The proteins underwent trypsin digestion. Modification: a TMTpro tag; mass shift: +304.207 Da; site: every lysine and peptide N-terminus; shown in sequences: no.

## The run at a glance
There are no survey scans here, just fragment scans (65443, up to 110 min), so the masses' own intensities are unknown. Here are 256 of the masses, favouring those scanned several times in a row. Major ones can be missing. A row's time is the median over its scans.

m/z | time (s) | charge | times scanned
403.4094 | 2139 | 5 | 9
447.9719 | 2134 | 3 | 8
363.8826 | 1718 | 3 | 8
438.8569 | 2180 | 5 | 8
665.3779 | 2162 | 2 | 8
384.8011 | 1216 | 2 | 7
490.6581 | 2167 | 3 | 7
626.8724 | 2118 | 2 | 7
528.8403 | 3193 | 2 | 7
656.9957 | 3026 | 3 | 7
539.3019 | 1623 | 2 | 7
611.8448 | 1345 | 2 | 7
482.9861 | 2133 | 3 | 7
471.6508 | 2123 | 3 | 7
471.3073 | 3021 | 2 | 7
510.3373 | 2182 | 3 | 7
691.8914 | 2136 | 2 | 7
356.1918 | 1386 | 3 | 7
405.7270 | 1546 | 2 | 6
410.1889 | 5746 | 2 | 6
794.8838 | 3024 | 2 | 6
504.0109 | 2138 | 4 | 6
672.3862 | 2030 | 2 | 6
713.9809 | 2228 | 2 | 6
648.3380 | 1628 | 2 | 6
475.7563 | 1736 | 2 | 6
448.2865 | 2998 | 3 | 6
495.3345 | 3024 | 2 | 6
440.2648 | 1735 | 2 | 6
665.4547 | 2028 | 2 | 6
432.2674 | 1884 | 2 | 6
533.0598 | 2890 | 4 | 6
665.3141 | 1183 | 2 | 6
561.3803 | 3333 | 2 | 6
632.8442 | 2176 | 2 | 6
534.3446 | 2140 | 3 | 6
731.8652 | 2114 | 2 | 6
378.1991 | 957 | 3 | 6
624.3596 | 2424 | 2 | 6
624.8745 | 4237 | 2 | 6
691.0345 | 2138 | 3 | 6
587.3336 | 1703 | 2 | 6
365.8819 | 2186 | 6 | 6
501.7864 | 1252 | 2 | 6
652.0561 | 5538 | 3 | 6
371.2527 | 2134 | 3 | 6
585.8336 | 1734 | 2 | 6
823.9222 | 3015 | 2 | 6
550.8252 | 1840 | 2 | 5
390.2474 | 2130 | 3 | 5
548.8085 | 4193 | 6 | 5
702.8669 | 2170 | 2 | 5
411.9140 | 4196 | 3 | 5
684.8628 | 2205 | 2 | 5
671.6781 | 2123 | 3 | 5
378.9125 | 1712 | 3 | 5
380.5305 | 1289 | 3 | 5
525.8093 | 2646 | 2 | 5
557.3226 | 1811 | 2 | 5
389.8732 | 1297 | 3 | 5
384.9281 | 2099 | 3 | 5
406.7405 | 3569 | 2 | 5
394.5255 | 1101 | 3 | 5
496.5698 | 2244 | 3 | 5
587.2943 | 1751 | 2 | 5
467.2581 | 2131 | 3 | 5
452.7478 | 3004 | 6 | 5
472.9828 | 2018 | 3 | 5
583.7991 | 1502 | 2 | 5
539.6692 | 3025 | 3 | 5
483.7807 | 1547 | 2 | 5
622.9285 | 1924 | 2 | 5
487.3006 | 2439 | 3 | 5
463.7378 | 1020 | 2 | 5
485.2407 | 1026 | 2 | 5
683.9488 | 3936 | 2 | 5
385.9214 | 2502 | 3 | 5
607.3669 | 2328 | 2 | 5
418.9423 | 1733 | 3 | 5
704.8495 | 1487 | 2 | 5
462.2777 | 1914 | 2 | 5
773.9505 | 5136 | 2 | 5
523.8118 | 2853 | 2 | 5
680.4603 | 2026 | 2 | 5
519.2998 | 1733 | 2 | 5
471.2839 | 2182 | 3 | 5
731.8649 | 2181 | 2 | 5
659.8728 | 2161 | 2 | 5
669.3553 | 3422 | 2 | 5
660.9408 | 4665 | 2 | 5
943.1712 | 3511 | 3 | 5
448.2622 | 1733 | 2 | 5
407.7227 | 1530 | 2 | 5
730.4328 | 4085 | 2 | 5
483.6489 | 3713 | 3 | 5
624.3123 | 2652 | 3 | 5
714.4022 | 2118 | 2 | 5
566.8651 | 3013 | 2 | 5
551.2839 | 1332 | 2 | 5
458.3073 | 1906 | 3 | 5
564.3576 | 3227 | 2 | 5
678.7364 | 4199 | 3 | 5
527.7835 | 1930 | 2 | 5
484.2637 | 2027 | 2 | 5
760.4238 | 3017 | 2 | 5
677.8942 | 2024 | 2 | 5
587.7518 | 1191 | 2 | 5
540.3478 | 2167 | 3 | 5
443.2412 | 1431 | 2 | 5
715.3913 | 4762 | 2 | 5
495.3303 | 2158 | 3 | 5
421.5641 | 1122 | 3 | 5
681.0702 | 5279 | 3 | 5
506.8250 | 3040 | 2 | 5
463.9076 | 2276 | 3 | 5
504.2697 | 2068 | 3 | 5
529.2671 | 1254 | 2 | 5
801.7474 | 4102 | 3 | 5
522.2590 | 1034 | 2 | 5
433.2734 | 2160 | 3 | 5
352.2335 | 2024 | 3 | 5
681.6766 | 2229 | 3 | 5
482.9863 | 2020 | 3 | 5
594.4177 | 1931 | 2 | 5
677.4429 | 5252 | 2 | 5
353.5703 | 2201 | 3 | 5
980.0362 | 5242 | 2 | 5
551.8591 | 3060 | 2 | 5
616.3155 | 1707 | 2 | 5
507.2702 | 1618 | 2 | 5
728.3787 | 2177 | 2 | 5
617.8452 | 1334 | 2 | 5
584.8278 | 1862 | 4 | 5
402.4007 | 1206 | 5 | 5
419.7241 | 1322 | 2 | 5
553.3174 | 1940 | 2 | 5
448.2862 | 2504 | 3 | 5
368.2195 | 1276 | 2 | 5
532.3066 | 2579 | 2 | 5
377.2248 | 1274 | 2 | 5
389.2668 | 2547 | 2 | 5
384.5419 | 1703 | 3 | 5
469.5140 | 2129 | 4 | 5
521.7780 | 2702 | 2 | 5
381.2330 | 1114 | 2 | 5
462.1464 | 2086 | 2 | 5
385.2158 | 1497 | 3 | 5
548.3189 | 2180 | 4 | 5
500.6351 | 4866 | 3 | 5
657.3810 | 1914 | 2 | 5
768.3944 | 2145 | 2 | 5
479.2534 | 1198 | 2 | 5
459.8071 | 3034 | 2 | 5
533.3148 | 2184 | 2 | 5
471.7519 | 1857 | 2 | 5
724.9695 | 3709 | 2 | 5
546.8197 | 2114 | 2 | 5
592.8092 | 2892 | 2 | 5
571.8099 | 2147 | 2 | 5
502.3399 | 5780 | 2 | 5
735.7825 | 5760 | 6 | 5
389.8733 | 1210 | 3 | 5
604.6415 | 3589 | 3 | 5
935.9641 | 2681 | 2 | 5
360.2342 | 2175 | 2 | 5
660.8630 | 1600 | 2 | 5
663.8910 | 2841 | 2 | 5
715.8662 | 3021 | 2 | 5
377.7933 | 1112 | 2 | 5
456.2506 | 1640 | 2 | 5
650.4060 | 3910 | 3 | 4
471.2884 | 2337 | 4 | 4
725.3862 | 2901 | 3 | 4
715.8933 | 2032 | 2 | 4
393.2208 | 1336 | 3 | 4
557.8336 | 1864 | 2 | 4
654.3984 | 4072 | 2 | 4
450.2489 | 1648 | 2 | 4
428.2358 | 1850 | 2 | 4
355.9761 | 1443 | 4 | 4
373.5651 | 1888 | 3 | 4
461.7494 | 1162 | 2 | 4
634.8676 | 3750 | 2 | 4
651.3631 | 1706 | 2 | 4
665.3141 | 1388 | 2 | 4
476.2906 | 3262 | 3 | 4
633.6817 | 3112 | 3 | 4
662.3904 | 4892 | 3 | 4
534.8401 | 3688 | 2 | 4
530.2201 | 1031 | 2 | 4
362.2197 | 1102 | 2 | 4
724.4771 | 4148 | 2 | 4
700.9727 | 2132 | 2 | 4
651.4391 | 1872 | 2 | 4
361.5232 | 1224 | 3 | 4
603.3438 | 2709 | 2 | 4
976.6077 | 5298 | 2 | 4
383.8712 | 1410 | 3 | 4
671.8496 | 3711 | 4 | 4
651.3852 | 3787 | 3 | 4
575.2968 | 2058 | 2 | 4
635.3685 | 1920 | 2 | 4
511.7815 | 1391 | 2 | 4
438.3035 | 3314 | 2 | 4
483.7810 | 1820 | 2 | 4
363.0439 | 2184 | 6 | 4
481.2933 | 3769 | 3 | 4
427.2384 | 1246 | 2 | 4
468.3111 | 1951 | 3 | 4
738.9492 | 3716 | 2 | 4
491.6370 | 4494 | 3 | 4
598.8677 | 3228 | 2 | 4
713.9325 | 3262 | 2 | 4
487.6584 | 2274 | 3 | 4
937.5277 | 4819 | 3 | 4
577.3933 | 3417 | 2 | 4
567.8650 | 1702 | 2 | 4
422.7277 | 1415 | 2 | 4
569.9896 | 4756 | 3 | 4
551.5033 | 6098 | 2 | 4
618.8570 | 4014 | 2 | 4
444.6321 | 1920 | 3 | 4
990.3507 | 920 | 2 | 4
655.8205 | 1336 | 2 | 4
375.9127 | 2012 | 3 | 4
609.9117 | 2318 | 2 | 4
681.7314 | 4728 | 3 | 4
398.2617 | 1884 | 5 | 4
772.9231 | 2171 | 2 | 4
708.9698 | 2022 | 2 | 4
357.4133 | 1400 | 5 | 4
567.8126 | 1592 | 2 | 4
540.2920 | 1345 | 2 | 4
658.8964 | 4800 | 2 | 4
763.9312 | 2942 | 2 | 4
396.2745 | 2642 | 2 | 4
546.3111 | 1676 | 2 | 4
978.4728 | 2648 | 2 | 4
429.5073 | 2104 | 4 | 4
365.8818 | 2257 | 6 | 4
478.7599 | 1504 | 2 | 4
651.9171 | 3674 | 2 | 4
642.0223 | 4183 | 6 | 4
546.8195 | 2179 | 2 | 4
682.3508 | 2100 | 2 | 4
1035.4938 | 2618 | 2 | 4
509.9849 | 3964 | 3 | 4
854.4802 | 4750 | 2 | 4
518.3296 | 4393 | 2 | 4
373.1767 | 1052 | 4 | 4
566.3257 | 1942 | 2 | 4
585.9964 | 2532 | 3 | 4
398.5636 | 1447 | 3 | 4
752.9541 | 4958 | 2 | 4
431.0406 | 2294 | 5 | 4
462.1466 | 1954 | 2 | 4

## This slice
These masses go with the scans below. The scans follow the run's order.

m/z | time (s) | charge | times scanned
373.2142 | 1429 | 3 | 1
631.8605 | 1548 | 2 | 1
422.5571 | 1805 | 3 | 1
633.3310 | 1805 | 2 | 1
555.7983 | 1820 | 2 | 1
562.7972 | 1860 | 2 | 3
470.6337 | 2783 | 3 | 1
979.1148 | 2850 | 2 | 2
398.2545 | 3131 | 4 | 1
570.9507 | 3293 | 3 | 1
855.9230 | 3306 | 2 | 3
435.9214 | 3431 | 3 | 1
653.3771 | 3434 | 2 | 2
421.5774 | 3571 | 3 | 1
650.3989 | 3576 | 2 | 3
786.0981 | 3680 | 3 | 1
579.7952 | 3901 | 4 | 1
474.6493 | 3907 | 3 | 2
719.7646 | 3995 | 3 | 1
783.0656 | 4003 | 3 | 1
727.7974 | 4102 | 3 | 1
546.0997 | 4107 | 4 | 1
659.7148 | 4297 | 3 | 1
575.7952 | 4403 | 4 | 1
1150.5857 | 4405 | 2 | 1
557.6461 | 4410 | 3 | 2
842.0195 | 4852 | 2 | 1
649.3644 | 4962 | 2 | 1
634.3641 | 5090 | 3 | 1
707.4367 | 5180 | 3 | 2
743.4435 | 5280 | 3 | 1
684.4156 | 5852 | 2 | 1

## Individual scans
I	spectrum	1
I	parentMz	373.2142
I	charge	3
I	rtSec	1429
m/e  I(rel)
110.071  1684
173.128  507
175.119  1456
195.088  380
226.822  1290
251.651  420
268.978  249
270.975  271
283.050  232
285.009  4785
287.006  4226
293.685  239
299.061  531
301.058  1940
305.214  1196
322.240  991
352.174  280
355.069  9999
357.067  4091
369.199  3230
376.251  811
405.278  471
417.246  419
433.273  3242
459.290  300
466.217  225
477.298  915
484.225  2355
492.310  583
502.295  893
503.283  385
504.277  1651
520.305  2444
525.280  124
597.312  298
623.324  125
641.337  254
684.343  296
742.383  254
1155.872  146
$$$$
Labelled peaks: 110.071: H immonium, 175.119: y1, 305.214: whole tag, 376.251: b1, 417.246: y3, 459.290: b2-H2O, 477.298: b2, 504.277: y4, 623.324: y5-H2O, 641.337: y5, 742.383: y6
Interpretation: ATHSIER (0.90)

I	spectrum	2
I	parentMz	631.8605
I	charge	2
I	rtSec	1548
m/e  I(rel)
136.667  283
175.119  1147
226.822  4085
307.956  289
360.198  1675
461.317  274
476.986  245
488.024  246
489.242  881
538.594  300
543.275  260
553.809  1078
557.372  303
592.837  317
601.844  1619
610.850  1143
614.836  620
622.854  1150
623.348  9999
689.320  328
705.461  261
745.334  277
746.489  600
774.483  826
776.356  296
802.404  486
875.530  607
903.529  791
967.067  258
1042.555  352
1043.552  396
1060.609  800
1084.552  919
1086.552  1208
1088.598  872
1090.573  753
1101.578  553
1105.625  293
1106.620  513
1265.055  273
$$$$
Labelled peaks: 175.119: y1, 360.198: y3, 461.317: b1, 489.242: y4, 557.372: b2-NH3, 622.854: precursor-H2O++, 623.348: precursor-NH3++, 689.320: y6, 746.489: a4, 774.483: b4, 802.404: y7, 875.530: a5, 903.529: b5, 1060.609: a7, 1088.598: b7
Interpretation: RIAEEGQR (0.95)

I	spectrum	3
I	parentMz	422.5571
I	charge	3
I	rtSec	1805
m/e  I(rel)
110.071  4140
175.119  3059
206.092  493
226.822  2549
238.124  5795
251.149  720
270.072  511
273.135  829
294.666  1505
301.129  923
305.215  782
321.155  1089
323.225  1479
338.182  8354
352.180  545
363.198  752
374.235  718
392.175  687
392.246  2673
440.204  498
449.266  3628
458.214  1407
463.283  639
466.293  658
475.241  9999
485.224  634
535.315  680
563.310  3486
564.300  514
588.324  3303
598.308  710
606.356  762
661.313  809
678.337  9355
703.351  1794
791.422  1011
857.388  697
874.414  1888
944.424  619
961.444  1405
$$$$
Labelled peaks: 110.071: H immonium, 175.119: y1, 238.124: y3++, 251.149: int. LH, 273.135: y6+++, 294.666: y4++, 301.129: int. HY, 305.215: whole tag, 321.155: y2-NH3, 338.182: y2, 352.180: y5++, 392.246: b1, 449.266: b2, 458.214: y3-NH3, 475.241: y3, 535.315: a3, 563.310: b3, 588.324: y4, 661.313: b4-NH3, 678.337: b4, 703.351: y5, 791.422: b5, 857.388: y7-NH3, 874.414: y7
Interpretation: SGNDLHYR (0.99)

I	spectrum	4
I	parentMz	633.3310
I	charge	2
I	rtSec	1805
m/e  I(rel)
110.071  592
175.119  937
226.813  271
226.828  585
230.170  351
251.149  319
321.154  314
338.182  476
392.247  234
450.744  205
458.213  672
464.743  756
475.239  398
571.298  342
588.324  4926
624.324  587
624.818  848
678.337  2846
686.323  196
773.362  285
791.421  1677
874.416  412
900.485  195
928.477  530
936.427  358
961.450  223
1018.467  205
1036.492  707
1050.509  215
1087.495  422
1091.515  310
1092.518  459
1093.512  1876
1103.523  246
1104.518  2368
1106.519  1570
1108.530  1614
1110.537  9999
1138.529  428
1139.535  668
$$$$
The same neutral mass as scan 3, at another charge and at about the same time. Shared peaks include scan 3's b1, b4, b5, y1, y2, y3, y4 and y7.
Labelled peaks: 110.071: H immonium, 175.119: y1, 251.149: int. LH, 321.154: y2-NH3, 338.182: y2, 392.247: b1, 458.213: y3-NH3, 464.743: b6++, 475.239: y3, 571.298: y4-NH3, 588.324: y4, 624.324: precursor-H2O++, 624.818: precursor-NH3++, 678.337: b4, 686.323: y5-NH3, 791.421: b5, 874.416: y7, 900.485: a6, 928.477: b6
Interpretation: SGNDLHYR (0.99)

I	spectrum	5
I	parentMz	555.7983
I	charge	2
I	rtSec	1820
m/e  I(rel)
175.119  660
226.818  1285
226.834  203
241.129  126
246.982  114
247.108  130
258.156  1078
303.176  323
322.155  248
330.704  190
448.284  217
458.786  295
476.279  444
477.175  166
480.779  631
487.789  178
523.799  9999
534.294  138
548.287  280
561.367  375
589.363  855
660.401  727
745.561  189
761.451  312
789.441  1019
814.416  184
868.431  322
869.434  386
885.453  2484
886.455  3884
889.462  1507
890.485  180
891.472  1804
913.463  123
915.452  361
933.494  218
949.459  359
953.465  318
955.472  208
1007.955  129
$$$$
Labelled peaks: 175.119: y1, 258.156: y2-CH4SO, 322.155: y2, 448.284: a2, 476.279: b2, 523.799: precursor-CH4SO++, 561.367: a3, 589.363: b3, 660.401: b4, 761.451: a5, 789.441: b5
Interpretation: GNIAEM(+15.99)R (0.90)

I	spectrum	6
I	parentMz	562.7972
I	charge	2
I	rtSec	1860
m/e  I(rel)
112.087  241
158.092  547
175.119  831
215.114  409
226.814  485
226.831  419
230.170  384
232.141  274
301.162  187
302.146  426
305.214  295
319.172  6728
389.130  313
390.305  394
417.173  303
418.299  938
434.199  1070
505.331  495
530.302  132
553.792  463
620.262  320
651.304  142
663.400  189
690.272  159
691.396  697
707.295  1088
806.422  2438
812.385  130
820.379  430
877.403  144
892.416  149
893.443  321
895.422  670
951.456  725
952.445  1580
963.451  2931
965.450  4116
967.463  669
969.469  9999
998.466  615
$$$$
Labelled peaks: 112.087: R-NH3 immonium, 158.092: y1-NH3, 175.119: y1, 215.114: y2-NH3, 232.141: y2, 301.162: y3-H2O, 302.146: y3-NH3, 305.214: whole tag, 319.172: y3, 389.130: int. SGED, 390.305: a1, 417.173: y4-NH3, 418.299: b1, 434.199: y4, 505.331: b2, 553.792: precursor-H2O++, 620.262: y6, 663.400: a4, 690.272: y7-NH3, 691.396: b4, 707.295: y7, 806.422: b5
Interpretation: LSGEDSGR (0.99)

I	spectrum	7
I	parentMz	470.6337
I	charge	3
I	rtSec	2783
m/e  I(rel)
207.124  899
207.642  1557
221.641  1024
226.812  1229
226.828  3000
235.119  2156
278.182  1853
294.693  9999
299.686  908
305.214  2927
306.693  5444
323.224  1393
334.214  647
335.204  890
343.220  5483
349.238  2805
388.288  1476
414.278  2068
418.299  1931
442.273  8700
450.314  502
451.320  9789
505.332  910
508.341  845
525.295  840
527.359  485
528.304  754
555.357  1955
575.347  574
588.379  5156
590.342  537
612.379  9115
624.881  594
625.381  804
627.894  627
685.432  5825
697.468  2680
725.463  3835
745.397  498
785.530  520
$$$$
Labelled peaks: 207.124: int. PH-CO, 221.641: b1++, 235.119: int. PH, 278.182: b2++, 294.693: y2++, 305.214: whole tag, 306.693: b3++, 343.220: y3++, 414.278: a1, 442.273: b1, 451.320: y1, 527.359: a2, 555.357: b2, 588.379: y2, 612.379: b3, 685.432: y3, 697.468: a4, 725.463: b4
Interpretation: HLGIPHK (0.99)

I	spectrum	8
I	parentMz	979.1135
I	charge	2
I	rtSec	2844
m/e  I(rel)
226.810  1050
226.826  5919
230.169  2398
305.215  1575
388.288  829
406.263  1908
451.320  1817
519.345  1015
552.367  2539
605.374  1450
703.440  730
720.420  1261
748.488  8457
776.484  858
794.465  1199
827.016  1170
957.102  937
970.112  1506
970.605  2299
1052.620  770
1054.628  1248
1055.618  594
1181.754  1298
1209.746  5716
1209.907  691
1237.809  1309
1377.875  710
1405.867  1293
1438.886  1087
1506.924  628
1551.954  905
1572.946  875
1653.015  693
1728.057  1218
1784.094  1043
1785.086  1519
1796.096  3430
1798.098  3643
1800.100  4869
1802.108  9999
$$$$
Labelled peaks: 305.215: whole tag, 406.263: b1, 451.320: y1, 519.345: b2, 552.367: y2, 605.374: b6++, 703.440: b8++, 720.420: b4, 748.488: y4, 776.484: y9++, 970.112: precursor-H2O++, 970.605: precursor-NH3++, 1181.754: a6, 1209.746: b6, 1237.809: y6, 1377.875: a8, 1405.867: b8, 1438.886: y8, 1506.924: b9, 1551.954: y9
Interpretation: TLSNGKPVTK (0.98)

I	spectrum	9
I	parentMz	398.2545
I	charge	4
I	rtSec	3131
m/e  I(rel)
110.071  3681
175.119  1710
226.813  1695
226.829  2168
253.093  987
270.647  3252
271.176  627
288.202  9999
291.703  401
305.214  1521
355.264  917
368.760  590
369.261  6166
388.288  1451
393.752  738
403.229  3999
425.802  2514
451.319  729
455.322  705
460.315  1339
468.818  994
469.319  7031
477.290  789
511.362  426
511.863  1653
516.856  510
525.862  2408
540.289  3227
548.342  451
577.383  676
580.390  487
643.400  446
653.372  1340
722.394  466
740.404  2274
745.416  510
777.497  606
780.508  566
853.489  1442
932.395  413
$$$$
Labelled peaks: 110.071: H immonium, 175.119: y1, 253.093: int. HD, 270.647: y4++, 271.176: y2-NH3, 288.202: y2, 305.214: whole tag, 369.261: b1++, 393.752: precursor-H2O++++, 403.229: y3, 425.802: b2++, 460.315: b3-H2O++, 469.319: b3++, 516.856: b4-H2O++, 525.862: b4++, 540.289: y4, 653.372: y5, 722.394: y6-H2O, 740.404: y6, 853.489: y7
Interpretation: KISLHDLR (0.99)

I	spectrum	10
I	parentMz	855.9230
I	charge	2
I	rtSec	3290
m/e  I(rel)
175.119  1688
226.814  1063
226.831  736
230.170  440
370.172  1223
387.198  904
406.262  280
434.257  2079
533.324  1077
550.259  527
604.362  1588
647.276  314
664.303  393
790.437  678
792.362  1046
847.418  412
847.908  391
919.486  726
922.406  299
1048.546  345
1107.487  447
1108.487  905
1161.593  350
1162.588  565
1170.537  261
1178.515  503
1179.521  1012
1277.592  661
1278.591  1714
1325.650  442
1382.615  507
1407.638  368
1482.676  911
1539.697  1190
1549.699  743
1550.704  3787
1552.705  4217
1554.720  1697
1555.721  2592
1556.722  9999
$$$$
Labelled peaks: 175.119: y1, 370.172: y3-NH3, 387.198: y3, 406.262: a1, 434.257: b1, 533.324: b2, 550.259: y4, 604.362: b3, 647.276: y5-NH3, 664.303: y5, 790.437: b4, 792.362: y6, 847.418: precursor-NH3++, 919.486: b5, 1107.487: y8, 1161.593: b7, 1178.515: y9, 1277.592: y10
Interpretation: EVAWEQNYPDR (0.99)

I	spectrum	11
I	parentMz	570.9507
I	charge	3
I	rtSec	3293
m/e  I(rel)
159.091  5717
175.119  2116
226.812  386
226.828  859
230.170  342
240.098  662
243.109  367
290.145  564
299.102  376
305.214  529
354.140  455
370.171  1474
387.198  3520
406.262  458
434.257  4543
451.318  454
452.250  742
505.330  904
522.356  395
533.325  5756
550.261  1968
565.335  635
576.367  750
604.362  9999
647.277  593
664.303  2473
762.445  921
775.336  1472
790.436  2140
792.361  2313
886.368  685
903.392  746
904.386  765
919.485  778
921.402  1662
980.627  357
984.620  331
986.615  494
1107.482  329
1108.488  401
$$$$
The same neutral mass as scan 10, at another charge and at about the same time. Shared peaks include that scan's b4, b5, y1, y3, y4, y5, y6 and y8.
Labelled peaks: 159.091: W immonium, 175.119: y1, 243.109: int. QN, 290.145: y2, 305.214: whole tag, 370.171: y3-NH3, 387.198: y3, 406.262: a1, 434.257: b1, 505.330: a2, 533.325: b2, 550.261: y4, 576.367: a3, 604.362: b3, 647.277: y5-NH3, 664.303: y5, 762.445: a4, 775.336: y6-NH3, 790.436: b4, 792.361: y6, 903.392: y7-H2O, 904.386: y7-NH3, 919.485: b5, 921.402: y7, 1107.482: y8, 1108.488: y8 13C
Interpretation: EVAWEQNYPDR (0.99)

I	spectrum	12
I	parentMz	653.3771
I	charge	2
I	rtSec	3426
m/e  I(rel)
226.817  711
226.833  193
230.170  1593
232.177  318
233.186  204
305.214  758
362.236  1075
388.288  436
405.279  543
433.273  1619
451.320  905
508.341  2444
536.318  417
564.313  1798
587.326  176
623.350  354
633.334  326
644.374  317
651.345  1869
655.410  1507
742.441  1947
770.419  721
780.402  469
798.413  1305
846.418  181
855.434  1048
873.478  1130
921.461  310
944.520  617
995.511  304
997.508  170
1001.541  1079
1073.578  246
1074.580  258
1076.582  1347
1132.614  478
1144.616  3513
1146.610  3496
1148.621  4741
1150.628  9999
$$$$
Labelled peaks: 305.214: whole tag, 362.236: b1, 405.279: a2, 433.273: b2, 451.320: y1, 508.341: y2, 536.318: a3, 564.313: b3, 623.350: a4, 633.334: b4-H2O, 644.374: precursor-H2O++, 651.345: b4, 655.410: y3, 742.441: y4, 770.419: a5, 780.402: b5-H2O, 798.413: b5, 855.434: b6, 873.478: y5, 944.520: y6
Interpretation: GAMSFGK (0.99)

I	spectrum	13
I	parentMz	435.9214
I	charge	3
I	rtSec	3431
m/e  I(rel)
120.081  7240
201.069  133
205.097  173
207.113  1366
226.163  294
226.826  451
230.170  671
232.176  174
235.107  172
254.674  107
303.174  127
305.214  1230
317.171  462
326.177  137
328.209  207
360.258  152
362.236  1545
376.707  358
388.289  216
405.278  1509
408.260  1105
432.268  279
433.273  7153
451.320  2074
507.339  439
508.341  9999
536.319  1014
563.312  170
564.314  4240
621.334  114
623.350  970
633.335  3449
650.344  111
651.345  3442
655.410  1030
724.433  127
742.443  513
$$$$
The same neutral mass as scan 12, in a different charge state and at about the same time. Shared peaks include scan 12's b1, b2, b3, b4, y1, y2, y3 and y4.
Labelled peaks: 120.081: F immonium, 205.097: int. FG, 207.113: int. SF-CO, 226.163: y1++, 235.107: int. SF, 254.674: y2++, 305.214: whole tag, 328.209: y3++, 362.236: b1, 405.278: a2, 433.273: b2, 451.320: y1, 508.341: y2, 536.319: a3, 564.314: b3, 623.350: a4, 633.335: b4-H2O, 651.345: b4, 655.410: y3, 724.433: y4-H2O, 742.443: y4
Interpretation: GAMSFGK (0.99)

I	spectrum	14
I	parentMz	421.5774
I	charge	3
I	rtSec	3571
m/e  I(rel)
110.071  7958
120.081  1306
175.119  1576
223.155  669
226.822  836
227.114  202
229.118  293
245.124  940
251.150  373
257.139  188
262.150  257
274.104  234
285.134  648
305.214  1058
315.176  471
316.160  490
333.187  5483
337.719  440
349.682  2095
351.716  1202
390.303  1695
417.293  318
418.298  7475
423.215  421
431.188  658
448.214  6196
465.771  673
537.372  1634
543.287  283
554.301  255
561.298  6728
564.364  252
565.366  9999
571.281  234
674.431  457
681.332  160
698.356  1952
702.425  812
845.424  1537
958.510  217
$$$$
Labelled peaks: 110.071: H immonium, 120.081: F immonium, 175.119: y1, 223.155: int. HI-CO, 229.118: int. ID, 245.124: y2-NH3, 251.150: int. HI, 257.139: int. FH-CO, 262.150: y2, 274.104: int. DAS, 285.134: int. FH, 305.214: whole tag, 315.176: y3-H2O, 316.160: y3-NH3, 333.187: y3, 349.682: y6++, 351.716: b3++, 390.303: a1, 418.298: b1, 423.215: y7++, 431.188: y4-NH3, 448.214: y4, 465.771: b5++, 537.372: a2, 543.287: y5-H2O, 561.298: y5, 565.366: b2, 674.431: a3, 681.332: y6-NH3, 698.356: y6, 702.425: b3, 845.424: y7
Interpretation: LFHIDASR (0.99)

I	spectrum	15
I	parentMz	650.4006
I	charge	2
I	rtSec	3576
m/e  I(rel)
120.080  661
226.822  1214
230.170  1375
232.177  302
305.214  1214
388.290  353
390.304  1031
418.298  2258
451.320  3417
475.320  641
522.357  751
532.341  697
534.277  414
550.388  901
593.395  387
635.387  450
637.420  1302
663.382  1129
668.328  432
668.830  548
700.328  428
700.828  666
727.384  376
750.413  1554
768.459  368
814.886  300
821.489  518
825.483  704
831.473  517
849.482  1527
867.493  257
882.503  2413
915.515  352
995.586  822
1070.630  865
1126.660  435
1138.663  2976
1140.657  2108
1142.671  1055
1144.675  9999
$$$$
Labelled peaks: 305.214: whole tag, 390.304: a1, 418.298: b1, 451.320: y1, 475.320: b2, 532.341: b3, 550.388: y2, 635.387: a4, 637.420: y3, 663.382: b4, 750.413: b5, 768.459: y4, 821.489: a6, 825.483: y5, 831.473: b6-H2O, 849.482: b6, 882.503: y6
Interpretation: LGGMSVK (0.99)

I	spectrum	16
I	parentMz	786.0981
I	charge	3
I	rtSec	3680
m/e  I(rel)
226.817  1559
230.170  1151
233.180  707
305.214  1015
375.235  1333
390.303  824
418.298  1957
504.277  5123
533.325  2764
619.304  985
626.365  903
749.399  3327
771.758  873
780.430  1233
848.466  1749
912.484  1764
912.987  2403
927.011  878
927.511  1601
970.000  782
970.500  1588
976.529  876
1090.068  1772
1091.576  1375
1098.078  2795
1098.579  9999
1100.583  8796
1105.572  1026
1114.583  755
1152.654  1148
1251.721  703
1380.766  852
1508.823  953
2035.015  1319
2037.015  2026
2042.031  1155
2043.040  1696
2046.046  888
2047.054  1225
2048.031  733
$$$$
Labelled peaks: 305.214: whole tag, 375.235: y3, 390.303: a1, 418.298: b1, 504.277: y4, 533.325: b2, 619.304: y5, 626.365: y8++, 749.399: b4, 780.430: precursor-NH3+++, 848.466: b5, 912.484: y13++, 912.987: y13++ 13C, 927.011: b11++, 927.511: b11++ 13C, 970.000: y14++, 970.500: y14++ 13C, 976.529: b6, 1105.572: b7, 1152.654: y7, 1251.721: y8, 1380.766: y9, 1508.823: y10
Interpretation: IDSEVQEVTKDETVR (0.99)

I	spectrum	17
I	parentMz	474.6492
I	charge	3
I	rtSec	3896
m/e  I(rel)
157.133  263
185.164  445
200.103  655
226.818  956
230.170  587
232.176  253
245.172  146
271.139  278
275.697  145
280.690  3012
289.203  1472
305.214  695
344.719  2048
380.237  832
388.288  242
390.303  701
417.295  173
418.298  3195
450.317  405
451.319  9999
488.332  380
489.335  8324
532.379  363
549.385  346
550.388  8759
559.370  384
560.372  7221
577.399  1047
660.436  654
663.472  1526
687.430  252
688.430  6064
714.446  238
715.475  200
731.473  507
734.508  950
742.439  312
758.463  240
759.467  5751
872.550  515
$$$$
Labelled peaks: 200.103: int. AQ, 271.139: int. AAQ, 275.697: y2++, 305.214: whole tag, 390.303: a1, 418.298: b1, 451.319: y1, 489.335: b2, 532.379: a3, 550.388: y2, 560.372: b3, 660.436: a4, 663.472: y3, 688.430: b4, 731.473: a5, 734.508: y4, 742.439: b5-NH3, 759.467: b5, 872.550: b6
Interpretation: IAAQALVK (0.99)

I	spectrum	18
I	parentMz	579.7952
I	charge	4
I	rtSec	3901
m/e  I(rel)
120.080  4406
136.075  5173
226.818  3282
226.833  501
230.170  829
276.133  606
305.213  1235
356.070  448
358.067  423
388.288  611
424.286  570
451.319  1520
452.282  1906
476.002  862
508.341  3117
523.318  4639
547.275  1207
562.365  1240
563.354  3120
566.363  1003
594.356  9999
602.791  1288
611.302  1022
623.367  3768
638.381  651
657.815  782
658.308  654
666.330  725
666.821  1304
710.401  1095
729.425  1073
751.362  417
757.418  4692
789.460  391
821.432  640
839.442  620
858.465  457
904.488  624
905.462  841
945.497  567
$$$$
Labelled peaks: 120.080: F immonium, 136.075: Y immonium, 276.133: int. FQ, 305.213: whole tag, 424.286: a1, 451.319: y1, 452.282: b1, 508.341: y2, 523.318: b2, 566.363: a3, 594.356: b3, 729.425: a4, 757.418: b4, 821.432: y5-NH3, 904.488: b5
Interpretation: FAAYFQQGNM(+15.99)ESNGK (0.99)

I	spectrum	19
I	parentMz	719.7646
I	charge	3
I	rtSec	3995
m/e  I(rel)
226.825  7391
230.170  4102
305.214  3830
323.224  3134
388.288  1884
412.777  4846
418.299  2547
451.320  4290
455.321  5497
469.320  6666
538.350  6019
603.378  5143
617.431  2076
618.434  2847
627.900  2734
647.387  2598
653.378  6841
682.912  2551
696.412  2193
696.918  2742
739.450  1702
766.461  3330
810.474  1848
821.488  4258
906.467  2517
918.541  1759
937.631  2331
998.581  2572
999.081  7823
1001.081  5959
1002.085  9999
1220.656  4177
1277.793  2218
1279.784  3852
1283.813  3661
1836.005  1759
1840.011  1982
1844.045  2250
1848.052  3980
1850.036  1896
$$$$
Labelled peaks: 305.214: whole tag, 412.777: b2++, 451.320: y1, 469.320: b3++, 538.350: y2, 603.378: b6++, 653.378: y3, 696.412: b7++, 696.918: b7++ 13C, 766.461: y4, 810.474: b9++, 937.631: b3, 1220.656: y8
Interpretation: KSIPGNWIDSK (0.99)

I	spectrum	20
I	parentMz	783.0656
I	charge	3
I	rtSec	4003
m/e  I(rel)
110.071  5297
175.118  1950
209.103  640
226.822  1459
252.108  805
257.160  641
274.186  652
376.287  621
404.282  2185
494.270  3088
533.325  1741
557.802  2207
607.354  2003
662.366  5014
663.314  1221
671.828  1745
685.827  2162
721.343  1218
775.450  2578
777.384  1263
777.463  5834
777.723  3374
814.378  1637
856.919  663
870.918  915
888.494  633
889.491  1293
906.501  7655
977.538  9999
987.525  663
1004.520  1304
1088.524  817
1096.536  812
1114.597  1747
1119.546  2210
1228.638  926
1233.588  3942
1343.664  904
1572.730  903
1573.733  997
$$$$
Labelled peaks: 110.071: H immonium, 175.118: y1, 209.103: int. HA, 252.108: int. NH, 257.160: y2-NH3, 274.186: y2, 376.287: a1, 404.282: b1, 494.270: y4, 533.325: b2, 557.802: y10++, 607.354: y5, 662.366: b3, 685.827: b9++, 721.343: b10++, 775.450: b4, 777.384: precursor-NH3+++, 777.463: y7, 777.723: precursor-NH3+++ 13C, 814.378: b12++, 870.918: b13++, 888.494: y8-H2O, 889.491: b5, 906.501: y8, 977.538: y9, 1004.520: b6, 1114.597: y10, 1119.546: b7, 1228.638: y11, 1233.588: b8, 1343.664: y12, 1572.730: y14, 1573.733: y14 13C
Interpretation: VEEINDDNHAEGLIGYVR (0.99)

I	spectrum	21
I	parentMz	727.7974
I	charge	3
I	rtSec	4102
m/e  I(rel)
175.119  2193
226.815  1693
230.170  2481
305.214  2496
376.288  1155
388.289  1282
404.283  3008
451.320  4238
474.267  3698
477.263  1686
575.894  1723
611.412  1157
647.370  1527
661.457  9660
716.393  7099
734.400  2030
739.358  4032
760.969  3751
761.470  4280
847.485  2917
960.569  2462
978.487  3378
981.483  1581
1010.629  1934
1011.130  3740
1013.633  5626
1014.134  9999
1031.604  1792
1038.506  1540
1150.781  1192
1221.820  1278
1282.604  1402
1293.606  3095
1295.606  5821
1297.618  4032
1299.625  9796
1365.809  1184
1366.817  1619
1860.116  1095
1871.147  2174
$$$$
Labelled peaks: 305.214: whole tag, 376.288: a1, 404.283: b1, 451.320: y1, 575.894: y5++, 611.412: y6++, 647.370: b3, 661.457: y3, 716.393: b4-H2O, 734.400: b4, 760.969: b9++, 761.470: b9++ 13C, 847.485: b5, 960.569: b6, 1031.604: b7, 1150.781: y5, 1221.820: y6
Interpretation: VNESLLAGKPIK (0.99)

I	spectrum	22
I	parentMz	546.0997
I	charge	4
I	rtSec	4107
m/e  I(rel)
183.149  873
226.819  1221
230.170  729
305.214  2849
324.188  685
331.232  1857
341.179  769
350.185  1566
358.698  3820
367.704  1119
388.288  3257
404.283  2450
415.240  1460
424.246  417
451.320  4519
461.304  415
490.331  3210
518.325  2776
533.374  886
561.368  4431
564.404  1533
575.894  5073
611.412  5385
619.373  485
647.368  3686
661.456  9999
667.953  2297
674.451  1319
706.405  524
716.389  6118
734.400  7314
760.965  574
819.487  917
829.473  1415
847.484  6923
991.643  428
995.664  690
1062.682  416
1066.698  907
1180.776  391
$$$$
The same neutral mass as scan 21, at another charge and at about the same time. Shared peaks include that scan's b3, b4, b5, b9++, y1, y3, y5++ and y6++.
Labelled peaks: 305.214: whole tag, 331.232: y3++, 404.283: b1, 451.320: y1, 490.331: a2, 518.325: b2, 561.368: int. AGK, 564.404: y2, 575.894: y5++, 611.412: y6++, 619.373: a3, 647.368: b3, 661.456: y3, 667.953: y7++, 674.451: int. LAGK, 706.405: a4, 716.389: b4-H2O, 734.400: b4, 760.965: b9++, 819.487: a5, 829.473: b5-H2O, 847.484: b5
Interpretation: VNESLLAGKPIK (0.99)

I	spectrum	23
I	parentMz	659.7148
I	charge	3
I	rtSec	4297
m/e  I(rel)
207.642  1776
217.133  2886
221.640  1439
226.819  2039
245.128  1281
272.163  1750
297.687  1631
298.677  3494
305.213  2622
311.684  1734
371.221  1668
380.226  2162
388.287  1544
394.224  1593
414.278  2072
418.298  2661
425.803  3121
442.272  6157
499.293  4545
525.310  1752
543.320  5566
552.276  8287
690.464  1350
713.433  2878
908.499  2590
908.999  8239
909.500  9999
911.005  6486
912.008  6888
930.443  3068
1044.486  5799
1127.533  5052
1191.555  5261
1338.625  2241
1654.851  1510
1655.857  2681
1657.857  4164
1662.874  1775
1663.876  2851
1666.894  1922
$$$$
Labelled peaks: 305.213: whole tag, 418.298: b1, 425.803: b2++, 552.276: y4, 713.433: b7++, 1127.533: y9
Interpretation: LKPSLYDFTER (0.90)

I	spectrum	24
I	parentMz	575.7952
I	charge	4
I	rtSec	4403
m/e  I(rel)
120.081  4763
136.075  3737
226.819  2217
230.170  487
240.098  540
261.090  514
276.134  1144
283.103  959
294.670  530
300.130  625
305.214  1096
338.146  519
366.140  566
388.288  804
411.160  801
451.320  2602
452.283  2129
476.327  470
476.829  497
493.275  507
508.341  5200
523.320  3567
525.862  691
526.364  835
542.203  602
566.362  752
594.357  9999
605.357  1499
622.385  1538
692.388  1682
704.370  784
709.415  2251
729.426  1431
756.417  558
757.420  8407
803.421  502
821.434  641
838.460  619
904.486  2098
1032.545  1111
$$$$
Relative to scan 18, this peptide measures about 16.00 Da lighter. Recurring here: scan 18's b1, b2, b3, b4, b5, y1 and y2.
Labelled peaks: 120.081: F immonium, 136.075: Y immonium, 261.090: int. ME, 276.134: int. FQ, 300.130: int. QGN, 305.214: whole tag, 451.320: y1, 452.283: b1, 508.341: y2, 523.320: b2, 566.362: a3, 594.357: b3, 605.357: y3-NH3, 622.385: y3, 692.388: y4-NH3, 709.415: y4, 729.426: a4, 757.420: b4, 821.434: y5-NH3, 838.460: y5, 904.486: b5, 1032.545: b6
Interpretation: FAAYFQQGNMESNGK (0.99)

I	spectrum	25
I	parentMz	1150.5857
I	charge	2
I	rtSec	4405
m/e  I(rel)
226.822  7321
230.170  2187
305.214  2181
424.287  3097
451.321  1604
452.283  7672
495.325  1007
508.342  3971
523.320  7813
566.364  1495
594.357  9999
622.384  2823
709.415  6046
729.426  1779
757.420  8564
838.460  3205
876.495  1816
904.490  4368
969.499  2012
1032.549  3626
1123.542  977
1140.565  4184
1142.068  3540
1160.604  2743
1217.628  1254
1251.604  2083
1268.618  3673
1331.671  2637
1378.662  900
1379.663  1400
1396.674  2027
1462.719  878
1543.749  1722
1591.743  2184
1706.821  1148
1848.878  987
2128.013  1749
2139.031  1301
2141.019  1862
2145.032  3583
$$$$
The same neutral mass as scan 24, in a different charge state and at about the same time. Recurring here: that scan's b4, b5, b6, y1, y2, y3, y4 and y5.
Labelled peaks: 305.214: whole tag, 424.287: a1, 451.321: y1, 452.283: b1, 495.325: a2, 508.342: y2, 523.320: b2, 566.364: a3, 594.357: b3, 622.384: y3, 709.415: y4, 729.426: a4, 757.420: b4, 838.460: y5, 876.495: a5, 904.490: b5, 969.499: y6, 1032.549: b6, 1123.542: y8-NH3, 1140.565: y8, 1142.068: precursor-NH3++, 1160.604: b7, 1217.628: b8, 1251.604: y9-NH3, 1268.618: y9, 1331.671: b9, 1378.662: y10-H2O, 1379.663: y10-NH3, 1396.674: y10, 1462.719: b10, 1543.749: y11, 1591.743: b11, 1706.821: y12, 1848.878: y14
Interpretation: FAAYFQQGNMESNGK (0.99)

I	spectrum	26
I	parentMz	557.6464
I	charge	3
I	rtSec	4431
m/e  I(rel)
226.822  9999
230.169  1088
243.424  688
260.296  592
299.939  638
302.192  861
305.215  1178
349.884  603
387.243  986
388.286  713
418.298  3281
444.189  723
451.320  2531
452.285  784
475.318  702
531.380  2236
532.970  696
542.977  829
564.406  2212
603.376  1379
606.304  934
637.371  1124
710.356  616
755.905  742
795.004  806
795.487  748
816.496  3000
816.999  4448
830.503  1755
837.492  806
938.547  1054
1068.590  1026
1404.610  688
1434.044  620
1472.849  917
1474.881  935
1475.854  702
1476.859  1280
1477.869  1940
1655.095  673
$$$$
Labelled peaks: no ion series assigned
Interpretation: no confident match

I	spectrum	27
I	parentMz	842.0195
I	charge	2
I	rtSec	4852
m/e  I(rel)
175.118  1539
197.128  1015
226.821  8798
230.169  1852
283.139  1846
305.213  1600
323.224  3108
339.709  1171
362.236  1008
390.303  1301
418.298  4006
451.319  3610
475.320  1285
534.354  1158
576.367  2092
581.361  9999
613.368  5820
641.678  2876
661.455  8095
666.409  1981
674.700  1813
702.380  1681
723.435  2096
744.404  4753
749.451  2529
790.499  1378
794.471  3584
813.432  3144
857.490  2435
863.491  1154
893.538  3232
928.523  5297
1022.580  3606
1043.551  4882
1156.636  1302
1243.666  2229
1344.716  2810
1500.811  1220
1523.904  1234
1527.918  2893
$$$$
Labelled peaks: 305.213: whole tag, 362.236: b1, 451.319: y1, 475.320: b2, 576.367: b3, 661.455: y3, 723.435: b4, 790.499: y4, 794.471: b5, 893.538: b6, 1022.580: b7
Interpretation: GLTFAVEPIK (0.99)

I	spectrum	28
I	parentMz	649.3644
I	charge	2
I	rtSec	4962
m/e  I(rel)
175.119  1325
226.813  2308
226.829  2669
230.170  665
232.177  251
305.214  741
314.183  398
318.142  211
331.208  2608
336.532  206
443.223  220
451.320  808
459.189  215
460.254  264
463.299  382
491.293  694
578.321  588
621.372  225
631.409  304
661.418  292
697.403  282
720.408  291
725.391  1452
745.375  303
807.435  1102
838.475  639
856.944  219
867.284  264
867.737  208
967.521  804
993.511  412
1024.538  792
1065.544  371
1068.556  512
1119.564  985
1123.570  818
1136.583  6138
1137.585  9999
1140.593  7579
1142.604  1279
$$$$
Labelled peaks: 175.119: y1, 305.214: whole tag, 314.183: y3-NH3, 331.208: y3, 443.223: y4-NH3, 460.254: y4, 463.299: a1, 491.293: b1, 578.321: b2, 697.403: a3, 720.408: y6, 725.391: b3, 807.435: y7, 838.475: b4, 967.521: b5, 1024.538: b6
Interpretation: WSFLEGVR (0.99)

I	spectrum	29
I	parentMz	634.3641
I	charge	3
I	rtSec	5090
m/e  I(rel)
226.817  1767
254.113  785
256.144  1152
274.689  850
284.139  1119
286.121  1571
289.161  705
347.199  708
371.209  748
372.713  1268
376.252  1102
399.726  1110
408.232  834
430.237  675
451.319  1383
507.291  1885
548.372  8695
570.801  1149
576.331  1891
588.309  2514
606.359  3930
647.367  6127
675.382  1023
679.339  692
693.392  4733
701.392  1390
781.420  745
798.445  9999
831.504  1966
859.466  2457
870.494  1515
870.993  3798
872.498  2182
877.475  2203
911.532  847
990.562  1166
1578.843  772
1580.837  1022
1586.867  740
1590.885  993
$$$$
Labelled peaks: 289.161: y2, 376.252: b1, 399.726: y7++, 507.291: b2, 588.309: y5, 606.359: b3, 675.382: b4-H2O, 693.392: b4, 701.392: y6, 781.420: y7-NH3, 798.445: y7, 859.466: b6-H2O, 877.475: b6, 911.532: y8, 990.562: b7
Interpretation: AMVSPSLLPLGIENR (0.99)

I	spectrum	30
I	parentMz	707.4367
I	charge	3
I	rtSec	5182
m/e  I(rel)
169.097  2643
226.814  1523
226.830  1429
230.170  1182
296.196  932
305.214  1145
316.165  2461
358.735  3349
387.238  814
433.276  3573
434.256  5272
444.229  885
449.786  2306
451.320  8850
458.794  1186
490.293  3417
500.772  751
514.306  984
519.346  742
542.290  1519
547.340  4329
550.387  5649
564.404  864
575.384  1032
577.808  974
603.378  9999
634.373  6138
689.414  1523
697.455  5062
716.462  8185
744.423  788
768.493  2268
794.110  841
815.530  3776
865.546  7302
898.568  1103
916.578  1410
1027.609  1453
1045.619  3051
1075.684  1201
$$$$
Labelled peaks: 169.097: int. PA, 305.214: whole tag, 316.165: int. PAF, 433.276: y5++, 451.320: y1, 490.293: b2, 550.387: y2, 575.384: a3, 603.378: b3, 697.455: y3, 716.462: b4, 768.493: y4, 815.530: b5, 865.546: y5, 898.568: b6-H2O, 916.578: b6, 1027.609: b7-H2O, 1045.619: b7, 1075.684: y7
Interpretation: GQILVTEPLPAFVK (0.99)

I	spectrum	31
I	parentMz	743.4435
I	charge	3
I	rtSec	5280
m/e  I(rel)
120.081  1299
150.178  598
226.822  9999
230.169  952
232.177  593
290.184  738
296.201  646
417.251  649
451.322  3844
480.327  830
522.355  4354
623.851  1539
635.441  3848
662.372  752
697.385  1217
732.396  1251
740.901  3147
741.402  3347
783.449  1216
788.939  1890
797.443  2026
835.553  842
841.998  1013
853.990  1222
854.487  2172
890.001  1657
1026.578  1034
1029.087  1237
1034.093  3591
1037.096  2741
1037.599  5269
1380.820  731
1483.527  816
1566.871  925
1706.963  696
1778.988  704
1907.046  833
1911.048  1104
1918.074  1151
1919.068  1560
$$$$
Labelled peaks: 120.081: F immonium, 451.322: y1, 522.355: y2, 623.851: b8++, 635.441: y3, 662.372: b3, 697.385: b9++, 732.396: b10-NH3++, 740.901: b10++, 741.402: b10++ 13C, 797.443: b11++, 835.553: y5, 853.990: b12++, 854.487: b12++ 13C, 1706.963: b12
Interpretation: LEDREVSLFSILAK (0.99)

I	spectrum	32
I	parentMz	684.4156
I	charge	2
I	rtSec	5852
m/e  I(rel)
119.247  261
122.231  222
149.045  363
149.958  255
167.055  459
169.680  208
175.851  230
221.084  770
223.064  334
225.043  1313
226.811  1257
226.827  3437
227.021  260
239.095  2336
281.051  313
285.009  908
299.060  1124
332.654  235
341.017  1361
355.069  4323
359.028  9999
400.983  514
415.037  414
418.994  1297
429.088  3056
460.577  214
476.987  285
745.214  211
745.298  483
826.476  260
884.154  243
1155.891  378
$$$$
Labelled peaks: no ion series assigned
Interpretation: unassigned

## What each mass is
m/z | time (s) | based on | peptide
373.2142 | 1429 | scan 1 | ATHSIER
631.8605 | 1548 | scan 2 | RIAEEGQR
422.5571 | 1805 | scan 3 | SGNDLHYR
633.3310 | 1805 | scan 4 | SGNDLHYR
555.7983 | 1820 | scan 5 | GNIAEM(+15.99)R
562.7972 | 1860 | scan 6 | LSGEDSGR
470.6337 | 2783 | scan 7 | HLGIPHK
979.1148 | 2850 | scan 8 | TLSNGKPVTK
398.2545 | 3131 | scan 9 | KISLHDLR
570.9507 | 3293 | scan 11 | EVAWEQNYPDR
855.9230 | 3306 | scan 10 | EVAWEQNYPDR
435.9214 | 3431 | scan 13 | GAMSFGK
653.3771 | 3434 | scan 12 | GAMSFGK
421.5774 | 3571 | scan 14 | LFHIDASR
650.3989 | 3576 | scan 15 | LGGMSVK
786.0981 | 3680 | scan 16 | IDSEVQEVTKDETVR
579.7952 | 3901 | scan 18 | FAAYFQQGNM(+15.99)ESNGK
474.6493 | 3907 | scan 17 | IAAQALVK
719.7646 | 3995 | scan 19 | KSIPGNWIDSK
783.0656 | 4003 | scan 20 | VEEINDDNHAEGLIGYVR
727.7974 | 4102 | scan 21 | VNESLLAGKPIK
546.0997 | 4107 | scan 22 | VNESLLAGKPIK
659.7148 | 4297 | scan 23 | LKPSLYDFTER
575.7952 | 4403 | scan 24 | FAAYFQQGNMESNGK
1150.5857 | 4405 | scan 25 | FAAYFQQGNMESNGK
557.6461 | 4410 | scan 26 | unknown
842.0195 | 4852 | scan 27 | GLTFAVEPIK
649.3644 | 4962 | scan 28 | WSFLEGVR
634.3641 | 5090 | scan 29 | AMVSPSLLPLGIENR
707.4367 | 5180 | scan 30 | GQILVTEPLPAFVK
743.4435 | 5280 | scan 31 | LEDREVSLFSILAK
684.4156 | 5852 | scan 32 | unknown